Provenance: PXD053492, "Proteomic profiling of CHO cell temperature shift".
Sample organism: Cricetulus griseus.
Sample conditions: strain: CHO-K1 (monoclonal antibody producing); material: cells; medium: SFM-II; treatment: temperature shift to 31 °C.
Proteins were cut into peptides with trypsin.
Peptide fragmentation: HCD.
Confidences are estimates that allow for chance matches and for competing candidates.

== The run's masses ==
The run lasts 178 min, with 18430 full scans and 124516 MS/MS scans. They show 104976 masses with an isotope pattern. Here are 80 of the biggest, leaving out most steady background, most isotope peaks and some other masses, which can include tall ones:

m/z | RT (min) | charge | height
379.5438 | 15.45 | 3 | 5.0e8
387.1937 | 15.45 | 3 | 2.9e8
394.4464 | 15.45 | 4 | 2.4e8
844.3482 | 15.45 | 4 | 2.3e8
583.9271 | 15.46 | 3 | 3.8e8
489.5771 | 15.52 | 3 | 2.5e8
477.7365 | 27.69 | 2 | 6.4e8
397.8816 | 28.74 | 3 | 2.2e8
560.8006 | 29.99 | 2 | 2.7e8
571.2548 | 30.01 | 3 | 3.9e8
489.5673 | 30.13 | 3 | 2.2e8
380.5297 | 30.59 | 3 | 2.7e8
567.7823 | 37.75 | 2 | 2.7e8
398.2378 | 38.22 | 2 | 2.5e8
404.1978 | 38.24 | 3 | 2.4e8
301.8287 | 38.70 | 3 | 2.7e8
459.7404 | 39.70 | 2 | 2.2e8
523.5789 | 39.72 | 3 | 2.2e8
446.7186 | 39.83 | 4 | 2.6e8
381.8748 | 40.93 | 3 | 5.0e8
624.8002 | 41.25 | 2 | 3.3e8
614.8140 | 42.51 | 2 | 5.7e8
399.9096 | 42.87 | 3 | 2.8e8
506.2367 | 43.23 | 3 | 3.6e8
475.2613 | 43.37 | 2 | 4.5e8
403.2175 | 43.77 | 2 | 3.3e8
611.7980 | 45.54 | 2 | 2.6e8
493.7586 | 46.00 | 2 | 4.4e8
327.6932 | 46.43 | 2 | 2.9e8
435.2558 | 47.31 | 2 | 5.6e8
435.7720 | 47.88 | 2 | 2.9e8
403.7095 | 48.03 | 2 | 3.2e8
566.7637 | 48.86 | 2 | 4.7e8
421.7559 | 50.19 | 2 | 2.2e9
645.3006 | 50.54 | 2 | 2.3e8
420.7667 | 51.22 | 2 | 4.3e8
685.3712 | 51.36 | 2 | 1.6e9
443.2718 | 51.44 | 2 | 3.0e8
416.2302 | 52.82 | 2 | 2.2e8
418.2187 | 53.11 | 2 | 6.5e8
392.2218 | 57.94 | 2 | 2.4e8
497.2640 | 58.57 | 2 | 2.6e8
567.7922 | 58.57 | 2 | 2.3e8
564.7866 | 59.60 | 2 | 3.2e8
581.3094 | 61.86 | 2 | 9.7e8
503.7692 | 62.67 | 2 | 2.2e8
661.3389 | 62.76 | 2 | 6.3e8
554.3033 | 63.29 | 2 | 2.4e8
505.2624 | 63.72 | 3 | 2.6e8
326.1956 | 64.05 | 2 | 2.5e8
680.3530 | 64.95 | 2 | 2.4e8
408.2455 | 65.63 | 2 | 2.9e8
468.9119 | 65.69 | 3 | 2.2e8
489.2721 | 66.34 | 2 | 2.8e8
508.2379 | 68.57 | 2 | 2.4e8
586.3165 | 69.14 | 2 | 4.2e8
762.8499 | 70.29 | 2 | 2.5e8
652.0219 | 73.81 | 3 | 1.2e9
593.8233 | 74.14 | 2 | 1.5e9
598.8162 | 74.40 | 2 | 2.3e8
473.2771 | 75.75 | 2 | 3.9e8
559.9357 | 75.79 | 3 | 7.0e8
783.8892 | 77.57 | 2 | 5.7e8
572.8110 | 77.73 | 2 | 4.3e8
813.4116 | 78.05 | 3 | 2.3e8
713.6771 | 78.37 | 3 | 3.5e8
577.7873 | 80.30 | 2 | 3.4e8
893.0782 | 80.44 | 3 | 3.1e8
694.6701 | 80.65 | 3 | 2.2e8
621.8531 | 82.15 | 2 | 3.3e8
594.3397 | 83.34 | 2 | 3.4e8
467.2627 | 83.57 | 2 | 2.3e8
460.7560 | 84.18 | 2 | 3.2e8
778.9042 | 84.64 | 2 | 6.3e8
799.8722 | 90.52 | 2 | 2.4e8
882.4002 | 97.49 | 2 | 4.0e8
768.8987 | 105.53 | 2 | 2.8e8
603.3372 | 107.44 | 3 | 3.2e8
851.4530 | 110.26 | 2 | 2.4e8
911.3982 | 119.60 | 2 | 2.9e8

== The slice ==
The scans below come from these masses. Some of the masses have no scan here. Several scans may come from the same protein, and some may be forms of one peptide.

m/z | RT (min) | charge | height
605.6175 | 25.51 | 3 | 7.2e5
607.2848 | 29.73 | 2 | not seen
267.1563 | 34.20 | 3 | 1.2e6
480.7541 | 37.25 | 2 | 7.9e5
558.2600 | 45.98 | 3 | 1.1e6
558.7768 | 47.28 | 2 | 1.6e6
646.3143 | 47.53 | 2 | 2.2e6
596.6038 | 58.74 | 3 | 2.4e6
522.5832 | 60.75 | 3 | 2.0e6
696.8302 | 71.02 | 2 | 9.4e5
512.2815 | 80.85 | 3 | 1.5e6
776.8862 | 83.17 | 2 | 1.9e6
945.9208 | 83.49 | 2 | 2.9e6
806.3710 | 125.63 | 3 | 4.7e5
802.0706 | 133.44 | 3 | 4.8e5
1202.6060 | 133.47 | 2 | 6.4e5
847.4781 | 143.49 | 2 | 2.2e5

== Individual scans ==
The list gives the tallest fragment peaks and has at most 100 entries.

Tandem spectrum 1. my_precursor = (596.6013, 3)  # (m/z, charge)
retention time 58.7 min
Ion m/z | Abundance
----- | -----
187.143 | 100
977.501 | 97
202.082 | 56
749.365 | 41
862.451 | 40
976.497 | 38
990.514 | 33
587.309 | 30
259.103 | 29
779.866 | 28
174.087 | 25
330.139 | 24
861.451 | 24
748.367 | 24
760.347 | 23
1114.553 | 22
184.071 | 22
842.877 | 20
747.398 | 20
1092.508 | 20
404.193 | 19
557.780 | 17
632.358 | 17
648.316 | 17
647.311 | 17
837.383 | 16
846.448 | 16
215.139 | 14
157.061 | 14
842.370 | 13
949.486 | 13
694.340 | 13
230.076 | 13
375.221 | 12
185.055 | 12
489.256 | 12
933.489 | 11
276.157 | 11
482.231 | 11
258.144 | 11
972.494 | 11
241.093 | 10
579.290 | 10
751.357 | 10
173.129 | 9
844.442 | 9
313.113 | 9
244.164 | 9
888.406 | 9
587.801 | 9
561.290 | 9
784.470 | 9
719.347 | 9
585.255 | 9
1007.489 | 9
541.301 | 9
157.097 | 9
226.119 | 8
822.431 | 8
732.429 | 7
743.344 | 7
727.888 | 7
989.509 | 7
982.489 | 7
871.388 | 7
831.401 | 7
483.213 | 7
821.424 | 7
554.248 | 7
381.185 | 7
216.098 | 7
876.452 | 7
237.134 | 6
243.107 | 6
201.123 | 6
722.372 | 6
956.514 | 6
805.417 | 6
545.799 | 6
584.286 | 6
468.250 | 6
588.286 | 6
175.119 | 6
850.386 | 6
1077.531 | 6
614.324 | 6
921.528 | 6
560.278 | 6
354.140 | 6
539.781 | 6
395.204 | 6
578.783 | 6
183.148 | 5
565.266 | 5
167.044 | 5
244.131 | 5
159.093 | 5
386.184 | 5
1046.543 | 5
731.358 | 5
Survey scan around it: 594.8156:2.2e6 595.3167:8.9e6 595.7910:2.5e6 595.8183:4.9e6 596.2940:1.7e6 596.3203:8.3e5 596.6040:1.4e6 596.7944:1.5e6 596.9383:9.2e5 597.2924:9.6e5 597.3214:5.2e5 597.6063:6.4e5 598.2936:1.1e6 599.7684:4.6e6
Suggested sequence: NDGNC[Carbamidomethyl]IHMVDSGIVEK (confidence 0.99)
Annotated peaks: 202.082: a2, 230.076: b2, 258.144: y2-18, 259.103: a3, 276.157: y2, 375.221: y3, 489.256: y9^2+, 557.780: y10^2+, 614.324: y11^2+, 632.358: y6, 694.340: y12^2+, 747.398: y7, 751.357: y13^2+, 779.866: y14^2+, 837.383: y15^2+, 846.448: y8, 977.501: y9, 1114.553: y10

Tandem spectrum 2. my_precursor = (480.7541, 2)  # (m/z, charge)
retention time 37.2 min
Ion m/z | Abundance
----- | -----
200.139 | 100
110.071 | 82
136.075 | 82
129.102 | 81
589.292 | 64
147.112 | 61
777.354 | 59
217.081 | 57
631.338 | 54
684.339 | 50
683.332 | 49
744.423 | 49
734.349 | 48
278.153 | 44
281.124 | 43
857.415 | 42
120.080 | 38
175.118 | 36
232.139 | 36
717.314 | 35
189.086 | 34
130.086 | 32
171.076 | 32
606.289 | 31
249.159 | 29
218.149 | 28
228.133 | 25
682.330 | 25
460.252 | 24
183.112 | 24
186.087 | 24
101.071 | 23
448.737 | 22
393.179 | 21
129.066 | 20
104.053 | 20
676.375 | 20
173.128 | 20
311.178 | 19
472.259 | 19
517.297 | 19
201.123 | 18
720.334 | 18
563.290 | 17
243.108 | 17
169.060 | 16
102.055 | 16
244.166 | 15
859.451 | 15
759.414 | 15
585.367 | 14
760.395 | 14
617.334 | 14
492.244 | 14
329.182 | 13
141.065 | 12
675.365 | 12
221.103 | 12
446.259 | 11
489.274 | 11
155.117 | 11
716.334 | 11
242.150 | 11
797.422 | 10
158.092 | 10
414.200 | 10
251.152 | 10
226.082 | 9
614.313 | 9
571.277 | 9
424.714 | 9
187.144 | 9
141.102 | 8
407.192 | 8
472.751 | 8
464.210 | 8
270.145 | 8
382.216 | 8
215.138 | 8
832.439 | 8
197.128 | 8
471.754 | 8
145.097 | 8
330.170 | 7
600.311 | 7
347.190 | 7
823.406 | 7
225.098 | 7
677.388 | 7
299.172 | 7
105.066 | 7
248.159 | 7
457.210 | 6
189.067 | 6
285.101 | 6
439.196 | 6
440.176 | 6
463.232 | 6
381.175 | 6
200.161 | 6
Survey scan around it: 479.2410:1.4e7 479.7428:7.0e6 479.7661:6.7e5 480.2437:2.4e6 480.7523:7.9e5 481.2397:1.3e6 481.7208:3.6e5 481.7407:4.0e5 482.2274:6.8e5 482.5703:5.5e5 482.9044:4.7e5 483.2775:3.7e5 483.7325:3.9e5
Suggested sequence: TDLNAVEAK (confidence 0.99)
Annotated peaks: 102.055: immonium E, 129.102: y1-18, 130.086: y1-17, 147.112: y1, 189.086: a2, 200.139: y2-18, 201.123: y2-17, 217.081: b2, 218.149: y2, 329.182: y3-18, 347.190: y3, 446.259: y4, 517.297: y5, 614.313: b6, 631.338: y6, 744.423: y7, 859.451: y8

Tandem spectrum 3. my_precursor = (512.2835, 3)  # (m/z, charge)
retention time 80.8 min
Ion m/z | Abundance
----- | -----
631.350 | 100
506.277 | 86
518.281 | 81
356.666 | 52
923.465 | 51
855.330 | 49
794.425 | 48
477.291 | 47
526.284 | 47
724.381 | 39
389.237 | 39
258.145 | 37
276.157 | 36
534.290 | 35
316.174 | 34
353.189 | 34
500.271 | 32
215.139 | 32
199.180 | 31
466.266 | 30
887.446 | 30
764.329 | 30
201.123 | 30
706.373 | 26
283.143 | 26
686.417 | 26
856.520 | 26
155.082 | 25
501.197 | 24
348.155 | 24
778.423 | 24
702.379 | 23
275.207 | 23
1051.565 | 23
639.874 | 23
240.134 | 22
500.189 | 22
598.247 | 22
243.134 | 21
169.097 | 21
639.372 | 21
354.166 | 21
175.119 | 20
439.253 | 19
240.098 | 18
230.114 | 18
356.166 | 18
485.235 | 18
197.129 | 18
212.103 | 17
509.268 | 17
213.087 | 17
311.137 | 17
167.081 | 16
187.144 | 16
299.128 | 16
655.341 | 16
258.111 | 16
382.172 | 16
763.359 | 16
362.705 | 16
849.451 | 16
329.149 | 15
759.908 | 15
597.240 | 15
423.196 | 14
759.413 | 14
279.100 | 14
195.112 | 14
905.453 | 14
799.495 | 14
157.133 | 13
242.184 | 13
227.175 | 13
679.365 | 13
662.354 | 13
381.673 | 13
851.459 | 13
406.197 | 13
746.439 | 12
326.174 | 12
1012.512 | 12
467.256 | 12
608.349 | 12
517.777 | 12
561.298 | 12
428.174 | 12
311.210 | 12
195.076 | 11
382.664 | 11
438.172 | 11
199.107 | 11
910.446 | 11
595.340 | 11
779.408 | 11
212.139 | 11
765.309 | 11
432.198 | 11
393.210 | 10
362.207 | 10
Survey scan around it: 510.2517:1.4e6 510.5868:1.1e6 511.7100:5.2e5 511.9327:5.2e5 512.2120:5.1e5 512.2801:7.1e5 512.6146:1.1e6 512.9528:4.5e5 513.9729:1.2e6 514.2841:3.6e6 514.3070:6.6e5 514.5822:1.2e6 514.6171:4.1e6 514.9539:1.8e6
Suggested sequence: QELIKEYLELEK (confidence 0.99)
Annotated peaks: 230.114: a2, 240.098: b2-18, 258.111: b2, 258.145: y2-18, 276.157: y2, 354.166: b3-17, 362.207: b6-18^2+, 389.237: y3, 406.197: int(EYL), 466.266: b4-18, 467.256: b4-17, 500.271: y4-18, 506.277: precursor-18^3+, 517.777: y8-17^2+, 518.281: y4, 526.284: y8^2+, 534.290: int(IKEY), 595.340: b5-17, 639.372: y10^2+, 639.874: y10^2+ isotope, 724.381: b6-17, 794.425: y6, 887.446: b7-17, 905.453: y7-18, 923.465: y7, 1051.565: y8

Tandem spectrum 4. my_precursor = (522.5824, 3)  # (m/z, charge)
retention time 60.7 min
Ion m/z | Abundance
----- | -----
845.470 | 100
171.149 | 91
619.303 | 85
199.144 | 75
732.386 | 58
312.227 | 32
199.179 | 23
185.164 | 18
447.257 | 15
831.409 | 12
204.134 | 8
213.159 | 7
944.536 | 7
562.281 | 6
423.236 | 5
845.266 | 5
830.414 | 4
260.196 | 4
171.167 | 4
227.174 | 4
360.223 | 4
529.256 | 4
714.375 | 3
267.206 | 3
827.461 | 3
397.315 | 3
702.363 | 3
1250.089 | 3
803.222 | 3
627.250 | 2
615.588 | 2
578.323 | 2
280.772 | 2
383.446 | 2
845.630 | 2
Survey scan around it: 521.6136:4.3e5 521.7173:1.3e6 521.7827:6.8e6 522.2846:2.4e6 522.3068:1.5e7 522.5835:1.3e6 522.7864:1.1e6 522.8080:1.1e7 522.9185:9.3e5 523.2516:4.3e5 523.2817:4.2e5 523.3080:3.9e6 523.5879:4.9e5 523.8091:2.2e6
Suggested sequence: no peptide assigned

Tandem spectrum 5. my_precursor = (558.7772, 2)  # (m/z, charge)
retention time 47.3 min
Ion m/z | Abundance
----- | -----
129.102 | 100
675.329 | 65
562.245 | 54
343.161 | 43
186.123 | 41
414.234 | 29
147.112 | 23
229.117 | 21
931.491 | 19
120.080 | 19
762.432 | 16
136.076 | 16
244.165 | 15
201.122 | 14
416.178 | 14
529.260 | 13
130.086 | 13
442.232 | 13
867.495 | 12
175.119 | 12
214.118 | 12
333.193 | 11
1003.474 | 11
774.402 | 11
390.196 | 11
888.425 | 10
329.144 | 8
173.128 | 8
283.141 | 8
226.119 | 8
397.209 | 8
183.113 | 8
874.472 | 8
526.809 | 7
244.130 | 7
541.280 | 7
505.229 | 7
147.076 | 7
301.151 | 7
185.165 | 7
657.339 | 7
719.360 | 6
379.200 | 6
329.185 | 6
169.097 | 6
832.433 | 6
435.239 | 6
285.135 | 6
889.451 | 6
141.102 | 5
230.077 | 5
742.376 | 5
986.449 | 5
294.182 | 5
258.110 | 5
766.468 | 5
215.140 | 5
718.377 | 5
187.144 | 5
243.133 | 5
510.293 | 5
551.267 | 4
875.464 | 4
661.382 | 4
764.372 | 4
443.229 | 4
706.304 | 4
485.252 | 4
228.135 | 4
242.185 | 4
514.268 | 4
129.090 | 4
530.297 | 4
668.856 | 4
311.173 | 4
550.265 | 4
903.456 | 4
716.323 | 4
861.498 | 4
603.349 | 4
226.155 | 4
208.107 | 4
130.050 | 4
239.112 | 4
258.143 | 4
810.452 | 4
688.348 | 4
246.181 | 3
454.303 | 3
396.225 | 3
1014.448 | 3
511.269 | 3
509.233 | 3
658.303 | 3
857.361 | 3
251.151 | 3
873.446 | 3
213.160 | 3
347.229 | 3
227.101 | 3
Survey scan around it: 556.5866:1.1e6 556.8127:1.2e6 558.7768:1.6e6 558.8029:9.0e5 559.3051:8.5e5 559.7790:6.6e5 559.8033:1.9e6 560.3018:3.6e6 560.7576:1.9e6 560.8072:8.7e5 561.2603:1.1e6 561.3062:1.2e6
Suggested sequence: LDNVLGDKDQ (confidence 0.99)
Annotated peaks: 130.050: y1-17, 147.076: y1, 201.122: a2, 229.117: b2, 301.151: int(GDK), 329.144: int(DNV), 343.161: b3, 390.196: y3, 414.234: a4, 416.178: int(GDKD), 442.232: b4, 505.229: y4, 550.265: precursor-17^2+, 562.245: y5, 658.303: y6-17, 675.329: y6, 774.402: y7, 888.425: y8, 986.449: y9-17, 1003.474: y9

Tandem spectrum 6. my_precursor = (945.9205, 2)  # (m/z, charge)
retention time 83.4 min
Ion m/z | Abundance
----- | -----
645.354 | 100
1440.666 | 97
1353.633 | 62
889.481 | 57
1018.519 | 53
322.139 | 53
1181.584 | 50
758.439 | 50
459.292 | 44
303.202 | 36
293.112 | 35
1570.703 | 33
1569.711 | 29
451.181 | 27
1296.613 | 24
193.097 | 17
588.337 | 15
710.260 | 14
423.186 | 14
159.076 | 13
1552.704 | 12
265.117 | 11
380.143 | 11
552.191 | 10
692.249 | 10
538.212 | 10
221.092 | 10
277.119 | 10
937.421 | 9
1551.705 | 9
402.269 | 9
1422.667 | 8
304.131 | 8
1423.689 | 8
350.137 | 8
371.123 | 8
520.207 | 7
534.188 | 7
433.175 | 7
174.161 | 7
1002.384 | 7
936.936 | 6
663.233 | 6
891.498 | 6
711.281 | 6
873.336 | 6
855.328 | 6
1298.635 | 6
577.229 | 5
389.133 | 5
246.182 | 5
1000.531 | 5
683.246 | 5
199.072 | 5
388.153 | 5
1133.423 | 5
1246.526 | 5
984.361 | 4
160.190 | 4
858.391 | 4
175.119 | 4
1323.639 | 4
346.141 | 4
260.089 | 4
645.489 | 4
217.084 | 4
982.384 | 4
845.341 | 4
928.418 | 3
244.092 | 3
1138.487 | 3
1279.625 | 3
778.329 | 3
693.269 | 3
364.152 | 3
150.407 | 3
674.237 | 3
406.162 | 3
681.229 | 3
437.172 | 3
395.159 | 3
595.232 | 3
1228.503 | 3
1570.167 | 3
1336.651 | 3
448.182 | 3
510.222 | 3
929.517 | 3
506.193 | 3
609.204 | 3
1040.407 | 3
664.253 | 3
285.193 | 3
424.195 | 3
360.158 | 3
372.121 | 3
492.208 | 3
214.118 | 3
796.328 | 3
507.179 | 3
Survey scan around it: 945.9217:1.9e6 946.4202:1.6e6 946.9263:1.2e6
Suggested sequence: TGYESGDYEMLGEGVGVK (confidence 0.99)
Annotated peaks: 159.076: b2, 193.097: int(GY-28), 199.072: int(ES-18), 214.118: int(GVG), 217.084: int(ES), 221.092: int(GY), 244.092: int(GEG), 246.182: y2, 260.089: int(SGD), 265.117: int(YE-28), 285.193: y3-18, 293.112: int(YE), 303.202: y3, 304.131: b3-18, 322.139: b3, 380.143: int(YES), 402.269: y4, 423.186: a4, 433.175: b4-18, 451.181: b4, 459.292: y5, 510.222: a5, 520.207: b5-18, 538.212: b5, 577.229: b6-18, 588.337: y6, 595.232: b6, 645.354: y7, 692.249: b7-18, 710.260: b7, 758.439: y8, 889.481: y9, 984.361: b9-18, 1018.519: y10, 1181.584: y11, 1296.613: y12, 1353.633: y13, 1422.667: y14-18, 1440.666: y14, 1551.705: y15-18, 1552.704: y15-18 isotope, 1569.711: y15, 1570.703: y15 isotope

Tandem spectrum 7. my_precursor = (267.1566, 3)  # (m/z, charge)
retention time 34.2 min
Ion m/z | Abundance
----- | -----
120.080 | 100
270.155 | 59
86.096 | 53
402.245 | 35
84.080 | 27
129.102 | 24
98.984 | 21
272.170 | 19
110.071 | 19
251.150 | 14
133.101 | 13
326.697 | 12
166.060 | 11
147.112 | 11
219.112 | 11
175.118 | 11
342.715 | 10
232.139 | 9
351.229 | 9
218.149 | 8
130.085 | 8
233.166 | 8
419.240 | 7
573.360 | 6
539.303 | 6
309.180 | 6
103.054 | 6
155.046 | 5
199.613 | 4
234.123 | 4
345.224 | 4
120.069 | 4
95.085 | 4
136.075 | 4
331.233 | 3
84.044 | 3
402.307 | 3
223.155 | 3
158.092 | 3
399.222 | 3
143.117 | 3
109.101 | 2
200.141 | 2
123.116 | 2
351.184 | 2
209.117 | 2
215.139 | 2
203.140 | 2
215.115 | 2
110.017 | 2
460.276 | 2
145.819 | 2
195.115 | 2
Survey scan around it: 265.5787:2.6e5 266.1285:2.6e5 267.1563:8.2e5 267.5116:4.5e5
Suggested sequence: FIHGIGR (confidence 0.99)
Annotated peaks: 86.096: immonium L/I, 110.071: immonium H, 120.080: immonium F, 158.092: y1-17, 175.118: y1, 199.613: b3^2+, 215.115: y2-17, 223.155: int(IH-28), 232.139: y2, 233.166: a2, 251.150: int(IH), 270.155: y5^2+, 326.697: y6^2+, 345.224: y3, 402.245: y4, 539.303: y5

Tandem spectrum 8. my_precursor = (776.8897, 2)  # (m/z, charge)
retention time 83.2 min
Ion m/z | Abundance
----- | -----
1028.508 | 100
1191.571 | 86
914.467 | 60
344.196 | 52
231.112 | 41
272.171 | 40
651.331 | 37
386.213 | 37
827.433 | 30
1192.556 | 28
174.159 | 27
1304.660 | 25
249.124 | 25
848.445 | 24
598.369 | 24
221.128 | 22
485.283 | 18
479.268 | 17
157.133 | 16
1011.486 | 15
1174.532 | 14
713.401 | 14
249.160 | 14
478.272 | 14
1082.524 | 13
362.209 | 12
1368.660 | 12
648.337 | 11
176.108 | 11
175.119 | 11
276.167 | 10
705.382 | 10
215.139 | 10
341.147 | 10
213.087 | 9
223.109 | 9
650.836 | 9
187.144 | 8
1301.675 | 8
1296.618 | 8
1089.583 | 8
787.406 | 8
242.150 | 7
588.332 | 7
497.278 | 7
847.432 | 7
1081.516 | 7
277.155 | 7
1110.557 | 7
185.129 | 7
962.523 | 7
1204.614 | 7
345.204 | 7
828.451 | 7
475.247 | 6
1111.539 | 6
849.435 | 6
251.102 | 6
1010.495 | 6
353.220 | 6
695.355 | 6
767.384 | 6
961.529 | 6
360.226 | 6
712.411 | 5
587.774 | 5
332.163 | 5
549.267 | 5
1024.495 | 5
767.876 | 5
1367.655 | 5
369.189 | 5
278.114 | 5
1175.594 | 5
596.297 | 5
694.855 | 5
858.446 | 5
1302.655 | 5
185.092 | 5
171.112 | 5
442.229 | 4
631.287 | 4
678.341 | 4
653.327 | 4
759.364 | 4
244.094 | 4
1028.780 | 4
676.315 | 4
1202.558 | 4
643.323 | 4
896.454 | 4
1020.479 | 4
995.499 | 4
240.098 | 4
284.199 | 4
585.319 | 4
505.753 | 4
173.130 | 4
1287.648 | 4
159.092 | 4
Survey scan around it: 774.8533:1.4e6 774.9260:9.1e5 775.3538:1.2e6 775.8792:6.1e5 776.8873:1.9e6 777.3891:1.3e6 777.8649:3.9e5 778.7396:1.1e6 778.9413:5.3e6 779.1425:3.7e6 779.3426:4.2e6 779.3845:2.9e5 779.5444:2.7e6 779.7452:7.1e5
Suggested sequence: FTLYNSNDLVNPR (confidence 0.99)
Annotated peaks: 175.119: y1, 187.144: int(TL-28), 215.139: int(TL), 221.128: a2, 231.112: b2-18, 249.124: b2, 249.160: int(LY-28), 272.171: y2, 277.155: int(LY), 278.114: int(YN), 344.196: b3-18, 362.209: b3, 369.189: y3-17, 386.213: y3, 442.229: int(NDLV), 485.283: y4, 505.753: y9-18^2+, 587.774: y10-17^2+, 596.297: y10^2+, 598.369: y5, 694.855: y12-17^2+, 695.355: y12-17^2+ isotope, 713.401: y6, 767.876: precursor-18^2+, 827.433: y7, 896.454: y8-18, 914.467: y8, 1010.495: y9-18, 1011.486: y9-17, 1028.508: y9, 1174.532: y10-17, 1191.571: y10, 1287.648: y11-17, 1304.660: y11

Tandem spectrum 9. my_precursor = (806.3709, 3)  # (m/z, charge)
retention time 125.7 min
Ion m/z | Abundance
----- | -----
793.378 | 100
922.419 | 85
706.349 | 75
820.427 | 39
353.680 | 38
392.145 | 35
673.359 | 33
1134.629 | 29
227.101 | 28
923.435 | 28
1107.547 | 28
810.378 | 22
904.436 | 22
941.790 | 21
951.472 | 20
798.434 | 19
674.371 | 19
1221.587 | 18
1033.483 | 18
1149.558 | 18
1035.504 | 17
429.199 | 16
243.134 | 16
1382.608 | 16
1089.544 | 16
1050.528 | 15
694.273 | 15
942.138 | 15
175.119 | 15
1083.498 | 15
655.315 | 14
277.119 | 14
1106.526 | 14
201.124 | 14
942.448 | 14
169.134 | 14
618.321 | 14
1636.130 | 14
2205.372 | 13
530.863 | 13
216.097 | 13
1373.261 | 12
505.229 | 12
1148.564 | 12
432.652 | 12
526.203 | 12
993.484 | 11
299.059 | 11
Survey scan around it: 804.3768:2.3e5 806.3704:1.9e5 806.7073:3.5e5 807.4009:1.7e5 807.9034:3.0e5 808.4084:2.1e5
Suggested sequence: FEDILSQAEYDALESPSEAFR (confidence 0.99)
Annotated peaks: 175.119: y1, 201.124: int(LS), 216.097: int(SQ), 243.134: int(LE), 277.119: b2, 353.680: y6^2+, 392.145: b3, 505.229: b4, 618.321: b5, 706.349: y6, 793.378: y7, 904.436: b8, 922.419: y8, 1033.483: b9, 1035.504: y9, 1106.526: y10, 1221.587: y11, 1382.608: b12
Likely also present: LADELHMPSLPEMMFGDNVLR, charge 3, m/z 805.72; its peaks: 429.199: b4, 673.359: y6, 810.378: b7, 820.427: y7, 951.472: y8, 1107.547: b10

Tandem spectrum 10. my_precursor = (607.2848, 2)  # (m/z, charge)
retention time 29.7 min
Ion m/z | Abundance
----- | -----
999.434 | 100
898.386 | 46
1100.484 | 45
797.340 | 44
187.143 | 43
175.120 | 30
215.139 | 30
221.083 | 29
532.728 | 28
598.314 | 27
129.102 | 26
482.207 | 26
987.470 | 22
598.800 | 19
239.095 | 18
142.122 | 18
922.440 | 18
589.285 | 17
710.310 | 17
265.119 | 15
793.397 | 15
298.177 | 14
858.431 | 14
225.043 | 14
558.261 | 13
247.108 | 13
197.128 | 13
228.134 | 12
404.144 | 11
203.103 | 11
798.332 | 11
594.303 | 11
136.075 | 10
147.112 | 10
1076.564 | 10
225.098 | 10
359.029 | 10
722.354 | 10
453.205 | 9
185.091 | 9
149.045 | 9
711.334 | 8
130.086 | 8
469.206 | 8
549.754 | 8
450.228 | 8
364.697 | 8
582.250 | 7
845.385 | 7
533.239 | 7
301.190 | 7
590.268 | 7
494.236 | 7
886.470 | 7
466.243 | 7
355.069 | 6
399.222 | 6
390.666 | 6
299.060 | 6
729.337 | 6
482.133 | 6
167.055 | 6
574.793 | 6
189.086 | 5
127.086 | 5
Suggested sequence: ITTTSQEYDR (confidence 0.99)
Annotated peaks: 136.075: immonium Y, 175.120: y1, 185.091: int(TT-18), 187.143: a2, 189.086: int(TS), 197.128: b2-18, 203.103: int(TT), 215.139: b2, 298.177: b3-18, 399.222: b4-18, 453.205: y3, 582.250: y4, 710.310: y5, 797.340: y6, 898.386: y7, 999.434: y8, 1100.484: y9

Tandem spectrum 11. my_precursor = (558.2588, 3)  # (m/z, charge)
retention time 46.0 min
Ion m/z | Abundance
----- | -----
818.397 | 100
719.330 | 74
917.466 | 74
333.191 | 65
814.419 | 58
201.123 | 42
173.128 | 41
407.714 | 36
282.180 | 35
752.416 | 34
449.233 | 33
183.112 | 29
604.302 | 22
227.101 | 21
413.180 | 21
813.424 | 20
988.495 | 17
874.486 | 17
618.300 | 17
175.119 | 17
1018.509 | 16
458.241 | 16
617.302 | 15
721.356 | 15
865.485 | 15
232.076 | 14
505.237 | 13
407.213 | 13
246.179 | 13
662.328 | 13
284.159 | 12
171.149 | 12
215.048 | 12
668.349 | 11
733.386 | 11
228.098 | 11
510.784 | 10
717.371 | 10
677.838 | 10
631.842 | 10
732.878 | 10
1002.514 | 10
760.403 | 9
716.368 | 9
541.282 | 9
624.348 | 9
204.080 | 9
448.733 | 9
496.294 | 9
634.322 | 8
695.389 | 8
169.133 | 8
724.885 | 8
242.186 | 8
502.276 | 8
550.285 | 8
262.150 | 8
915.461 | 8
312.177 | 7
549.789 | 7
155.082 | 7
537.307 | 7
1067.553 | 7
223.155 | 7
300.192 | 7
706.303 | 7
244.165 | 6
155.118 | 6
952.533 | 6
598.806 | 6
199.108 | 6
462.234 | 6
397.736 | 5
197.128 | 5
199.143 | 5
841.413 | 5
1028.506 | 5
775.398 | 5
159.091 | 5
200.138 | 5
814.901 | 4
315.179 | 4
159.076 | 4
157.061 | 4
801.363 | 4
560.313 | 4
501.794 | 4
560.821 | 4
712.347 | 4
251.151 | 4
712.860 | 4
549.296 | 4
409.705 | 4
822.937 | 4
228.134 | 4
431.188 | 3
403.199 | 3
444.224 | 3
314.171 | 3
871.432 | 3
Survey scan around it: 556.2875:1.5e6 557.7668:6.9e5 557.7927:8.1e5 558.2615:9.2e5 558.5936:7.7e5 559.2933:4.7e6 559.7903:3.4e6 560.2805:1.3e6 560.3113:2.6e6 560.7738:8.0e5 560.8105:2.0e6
Suggested sequence: AC[Carbamidomethyl]SSAEDSLGAQALHR (confidence 0.90)
Annotated peaks: 175.119: y1, 204.080: a2, 232.076: b2, 312.177: y2, 496.294: y4, 598.806: y11^2+, 624.348: y5, 634.322: y12^2+, 677.838: y13^2+, 695.389: y6, 712.347: y14-18^2+, 721.356: y14^2+, 752.416: y7, 801.363: y15^2+, 865.485: y8, 952.533: y9, 1067.553: y10

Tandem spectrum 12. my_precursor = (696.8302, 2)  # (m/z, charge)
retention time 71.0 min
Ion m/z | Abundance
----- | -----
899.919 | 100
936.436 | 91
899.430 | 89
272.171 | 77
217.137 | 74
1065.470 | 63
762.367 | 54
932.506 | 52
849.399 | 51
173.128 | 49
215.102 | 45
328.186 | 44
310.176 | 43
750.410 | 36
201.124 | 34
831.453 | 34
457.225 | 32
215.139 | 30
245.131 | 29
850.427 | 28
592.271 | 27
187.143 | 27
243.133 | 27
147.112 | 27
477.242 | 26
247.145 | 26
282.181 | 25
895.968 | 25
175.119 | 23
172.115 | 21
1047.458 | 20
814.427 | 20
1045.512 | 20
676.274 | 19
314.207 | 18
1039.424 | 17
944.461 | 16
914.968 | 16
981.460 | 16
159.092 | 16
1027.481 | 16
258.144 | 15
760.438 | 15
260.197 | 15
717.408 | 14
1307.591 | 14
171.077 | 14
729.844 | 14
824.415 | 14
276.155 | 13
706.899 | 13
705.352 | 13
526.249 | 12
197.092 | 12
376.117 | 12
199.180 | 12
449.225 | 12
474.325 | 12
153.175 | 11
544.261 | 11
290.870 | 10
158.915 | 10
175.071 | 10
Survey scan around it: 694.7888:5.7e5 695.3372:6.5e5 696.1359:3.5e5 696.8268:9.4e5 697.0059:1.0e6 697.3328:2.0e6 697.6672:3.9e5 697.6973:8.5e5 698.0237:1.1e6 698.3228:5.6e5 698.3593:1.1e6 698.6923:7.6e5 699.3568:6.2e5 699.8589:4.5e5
Suggested sequence: [Acetyl]-ATLESSGLDSQSR (confidence 0.99)
Annotated peaks: 175.119: y1, 197.092: b2-18, 215.102: b2, 258.144: int(SGL), 310.176: b3-18, 328.186: b3, 457.225: b4, 477.242: y4, 526.249: b5-18, 544.261: b5, 592.271: y5, 705.352: y6, 762.367: y7, 849.399: y8, 936.436: y9, 1047.458: y10-18, 1065.470: y10
Likely also present: MIQDGKGDVTITNDGATILK, charge 3, m/z 697.36; its peaks: 147.112: y1, 245.131: b2, 260.197: y2, 474.325: y4, 717.408: y7, 831.453: y8, 932.506: y9

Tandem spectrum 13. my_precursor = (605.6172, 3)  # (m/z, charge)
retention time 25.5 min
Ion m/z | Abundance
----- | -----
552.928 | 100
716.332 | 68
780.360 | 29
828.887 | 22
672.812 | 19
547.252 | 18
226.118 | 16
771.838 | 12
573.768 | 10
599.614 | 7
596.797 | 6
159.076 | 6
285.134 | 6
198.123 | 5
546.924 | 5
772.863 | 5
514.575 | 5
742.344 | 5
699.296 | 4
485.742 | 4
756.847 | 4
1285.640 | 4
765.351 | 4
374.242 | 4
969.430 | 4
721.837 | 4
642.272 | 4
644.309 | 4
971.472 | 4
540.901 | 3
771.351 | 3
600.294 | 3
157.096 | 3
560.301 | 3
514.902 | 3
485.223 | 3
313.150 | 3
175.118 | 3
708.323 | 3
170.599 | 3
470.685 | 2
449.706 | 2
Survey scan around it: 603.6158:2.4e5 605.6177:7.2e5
Suggested sequence: ASPQSGC[Carbamidomethyl]RPGQEGEGGLK (confidence 0.90)
Annotated peaks: 159.076: b2, 198.123: int(PQ-28), 226.118: int(PQ), 313.150: int(SPQ), 374.242: y4, 552.928: y16^3+, 560.301: y6, 599.614: precursor-18^3+, 644.309: y12^2+, 672.812: y13^2+, 716.332: y14^2+, 771.351: y15-18^2+, 771.838: y15-17^2+, 780.360: y15^2+, 828.887: y16^2+, 971.472: y10

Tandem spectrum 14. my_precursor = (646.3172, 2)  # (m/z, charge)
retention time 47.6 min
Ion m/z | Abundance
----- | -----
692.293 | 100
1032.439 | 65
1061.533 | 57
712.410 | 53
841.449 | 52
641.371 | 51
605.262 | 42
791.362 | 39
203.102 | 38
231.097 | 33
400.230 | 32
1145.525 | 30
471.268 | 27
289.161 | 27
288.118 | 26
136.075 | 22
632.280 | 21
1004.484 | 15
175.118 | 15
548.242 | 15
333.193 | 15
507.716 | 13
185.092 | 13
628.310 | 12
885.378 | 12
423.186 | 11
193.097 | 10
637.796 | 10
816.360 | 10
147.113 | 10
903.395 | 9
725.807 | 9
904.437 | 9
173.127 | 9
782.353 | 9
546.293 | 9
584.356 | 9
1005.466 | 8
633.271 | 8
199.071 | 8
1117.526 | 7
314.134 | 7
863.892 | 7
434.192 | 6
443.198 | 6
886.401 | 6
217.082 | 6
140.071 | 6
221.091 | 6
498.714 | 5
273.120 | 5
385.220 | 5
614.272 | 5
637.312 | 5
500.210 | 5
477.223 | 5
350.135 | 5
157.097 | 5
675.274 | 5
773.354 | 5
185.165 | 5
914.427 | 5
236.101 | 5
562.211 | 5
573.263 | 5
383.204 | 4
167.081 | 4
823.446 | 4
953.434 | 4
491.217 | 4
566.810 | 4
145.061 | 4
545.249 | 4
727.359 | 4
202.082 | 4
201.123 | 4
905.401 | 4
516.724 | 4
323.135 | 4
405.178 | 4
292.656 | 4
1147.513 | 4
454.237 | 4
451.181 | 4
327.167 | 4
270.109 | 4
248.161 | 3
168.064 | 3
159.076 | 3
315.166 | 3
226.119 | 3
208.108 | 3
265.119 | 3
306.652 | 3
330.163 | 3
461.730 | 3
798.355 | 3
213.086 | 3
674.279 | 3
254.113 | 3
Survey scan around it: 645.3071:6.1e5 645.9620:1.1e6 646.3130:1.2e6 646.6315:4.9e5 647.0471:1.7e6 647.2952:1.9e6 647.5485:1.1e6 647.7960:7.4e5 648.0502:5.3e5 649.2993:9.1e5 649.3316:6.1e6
Suggested sequence: TEGYEAGLAPQR (confidence 0.99)
Annotated peaks: 136.075: immonium Y, 175.118: y1, 203.102: a2, 213.086: b2-18, 231.097: b2, 270.109: b3-18, 288.118: b3, 350.135: int(EGY), 383.204: y3-17, 400.230: y3, 423.186: a4, 451.181: b4, 454.237: y4-17, 471.268: y4, 562.211: b5-18, 584.356: y5, 637.312: precursor-18^2+, 637.796: precursor-17^2+, 641.371: y6, 712.410: y7, 823.446: y8-18, 841.449: y8, 1061.533: y10
Likely also present: RLDC[Carbamidomethyl]SPSSELVSGGSDNR, charge 3, m/z 645.96; its peaks: 289.161: y2, 385.220: b3, 491.217: y4, 545.249: b4, 548.242: y5, 605.262: y6, 632.280: b5, 692.293: y7, 791.362: y8, 816.360: b7, 903.395: b8, 1032.439: b9, 1145.525: b10

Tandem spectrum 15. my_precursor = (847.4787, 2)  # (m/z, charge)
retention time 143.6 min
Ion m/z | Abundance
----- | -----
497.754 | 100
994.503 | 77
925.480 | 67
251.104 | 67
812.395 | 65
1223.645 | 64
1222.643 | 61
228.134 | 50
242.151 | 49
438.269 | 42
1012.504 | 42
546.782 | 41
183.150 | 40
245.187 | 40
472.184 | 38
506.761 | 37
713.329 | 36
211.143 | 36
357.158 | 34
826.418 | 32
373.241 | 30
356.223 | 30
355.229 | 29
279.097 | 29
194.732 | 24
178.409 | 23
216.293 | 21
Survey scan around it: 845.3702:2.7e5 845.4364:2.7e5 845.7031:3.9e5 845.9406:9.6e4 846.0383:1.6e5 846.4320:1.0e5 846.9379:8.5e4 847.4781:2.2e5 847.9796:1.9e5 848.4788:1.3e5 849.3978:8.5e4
Suggested sequence: VPC[Carbamidomethyl]VDAGLISPLVQLL (confidence 0.90)
Annotated peaks: 242.151: int(AGL), 245.187: y2, 356.223: y3-17, 357.158: b3, 373.241: y3, 438.269: int(PLVQ), 472.184: int(PC[Carbamidomethyl]VD), 812.395: b8, 925.480: b9, 994.503: b10-18, 1012.504: b10, 1222.643: b12, 1223.645: b12 isotope

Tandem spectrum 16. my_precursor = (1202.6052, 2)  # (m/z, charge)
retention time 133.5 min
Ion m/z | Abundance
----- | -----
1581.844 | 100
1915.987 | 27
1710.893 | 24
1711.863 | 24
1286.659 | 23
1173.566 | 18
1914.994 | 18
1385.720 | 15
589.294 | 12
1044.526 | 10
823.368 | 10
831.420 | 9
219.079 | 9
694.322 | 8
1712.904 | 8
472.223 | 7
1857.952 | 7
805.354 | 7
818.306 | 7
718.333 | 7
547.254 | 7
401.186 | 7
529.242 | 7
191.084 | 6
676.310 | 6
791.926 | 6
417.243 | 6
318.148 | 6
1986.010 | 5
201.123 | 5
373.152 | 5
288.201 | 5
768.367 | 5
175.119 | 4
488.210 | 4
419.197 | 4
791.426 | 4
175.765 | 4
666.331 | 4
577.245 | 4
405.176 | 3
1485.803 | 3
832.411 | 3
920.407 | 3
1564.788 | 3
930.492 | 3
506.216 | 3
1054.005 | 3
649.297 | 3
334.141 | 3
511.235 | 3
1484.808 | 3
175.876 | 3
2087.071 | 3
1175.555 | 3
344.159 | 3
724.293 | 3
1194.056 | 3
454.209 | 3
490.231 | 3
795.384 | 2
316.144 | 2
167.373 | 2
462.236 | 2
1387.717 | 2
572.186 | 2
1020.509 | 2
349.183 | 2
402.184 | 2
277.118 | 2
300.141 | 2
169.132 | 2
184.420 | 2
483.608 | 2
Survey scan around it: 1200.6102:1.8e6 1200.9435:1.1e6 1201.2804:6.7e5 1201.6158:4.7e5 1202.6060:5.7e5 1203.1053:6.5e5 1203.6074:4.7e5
Suggested sequence: SMVTAGFEPVVIENVLEGDELR (confidence 0.99)
Annotated peaks: 175.119: y1, 191.084: a2, 201.123: int(VT), 219.079: b2, 277.118: int(FE), 288.201: y2, 300.141: b3-18, 318.148: b3, 334.141: int(GFE), 401.186: b4-18, 405.176: int(AGFE), 417.243: y3, 419.197: b4, 462.236: a5, 472.223: b5-18, 490.231: b5, 529.242: b6-18, 547.254: b6, 589.294: y5, 666.331: a7, 676.310: b7-18, 694.322: b7, 718.333: y6, 791.426: y14^2+, 791.926: y14^2+ isotope, 805.354: b8-18, 823.368: b8, 831.420: y7, 920.407: b9, 930.492: y8, 1044.526: y9, 1173.566: y10, 1286.659: y11, 1385.720: y12, 1484.808: y13, 1485.803: y13 isotope, 1581.844: y14, 1710.893: y15, 1857.952: y16, 1914.994: y17, 1915.987: y17 isotope, 1986.010: y18, 2087.071: y19

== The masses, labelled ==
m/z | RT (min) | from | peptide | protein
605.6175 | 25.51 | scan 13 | ASPQSGC[Carbamidomethyl]RPGQEGEGGLK | Hexim1
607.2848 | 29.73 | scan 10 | ITTTSQEYDR | Gak
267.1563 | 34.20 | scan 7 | FIHGIGR | Sepsecs
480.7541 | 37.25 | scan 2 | TDLNAVEAK | Sepsecs
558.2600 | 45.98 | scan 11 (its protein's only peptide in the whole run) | AC[Carbamidomethyl]SSAEDSLGAQALHR | Ankyrin repeat domain-containing protein 16 (A0A061II23) (rests on one peptide)
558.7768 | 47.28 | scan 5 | LDNVLGDKDQ | Sepsecs
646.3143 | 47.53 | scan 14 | TEGYEAGLAPQR | Zinc finger protein ZPR1 (G3I7Q5)
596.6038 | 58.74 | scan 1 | NDGNC[Carbamidomethyl]IHMVDSGIVEK | Rap1gds1
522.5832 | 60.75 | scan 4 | unlabelled | -
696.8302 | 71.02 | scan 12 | [Acetyl]-ATLESSGLDSQSR | Polr1e
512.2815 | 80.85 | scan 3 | QELIKEYLELEK | Hexim1
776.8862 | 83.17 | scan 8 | FTLYNSNDLVNPR | Polr1e
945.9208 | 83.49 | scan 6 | TGYESGDYEMLGEGVGVK | Dctn2
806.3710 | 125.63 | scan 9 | FEDILSQAEYDALESPSEAFR | Polr1e
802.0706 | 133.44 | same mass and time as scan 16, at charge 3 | SMVTAGFEPVVIENVLEGDELR | Sepsecs
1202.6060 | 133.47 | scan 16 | SMVTAGFEPVVIENVLEGDELR | Sepsecs
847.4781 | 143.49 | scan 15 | VPC[Carbamidomethyl]VDAGLISPLVQLL | Rap1gds1

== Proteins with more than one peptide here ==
- Scans 1 and 15: 2 peptides of Rap1 GTPase-GDP dissociation stimulator 1 (Rap1gds1, A0A8C2MET5). These scans cover residues 83-98 and 346-361 of its 607 residues.
- Scans 2, 5, 7 and 16: 4 peptides of O-phosphoseryl-tRNA(Sec) selenium transferase (Sepsecs, A0A8C2MZL5). These scans cover residues 91-97, 178-208 and 491-500 of its 500 residues.
- Scans 3 and 13: 2 peptides of Hexamethylene bis-acetamide inducible 1 (Hexim1, G3HLM6). These scans cover residues 51-68 and 282-293 of its 356 residues.
- Scans 8, 9 and 12: 3 peptides of Polymerase (RNA) I polypeptide E (Polr1e, A0A8C2QDS2). These scans cover residues 2-14, 56-68 and 269-289 of its 472 residues.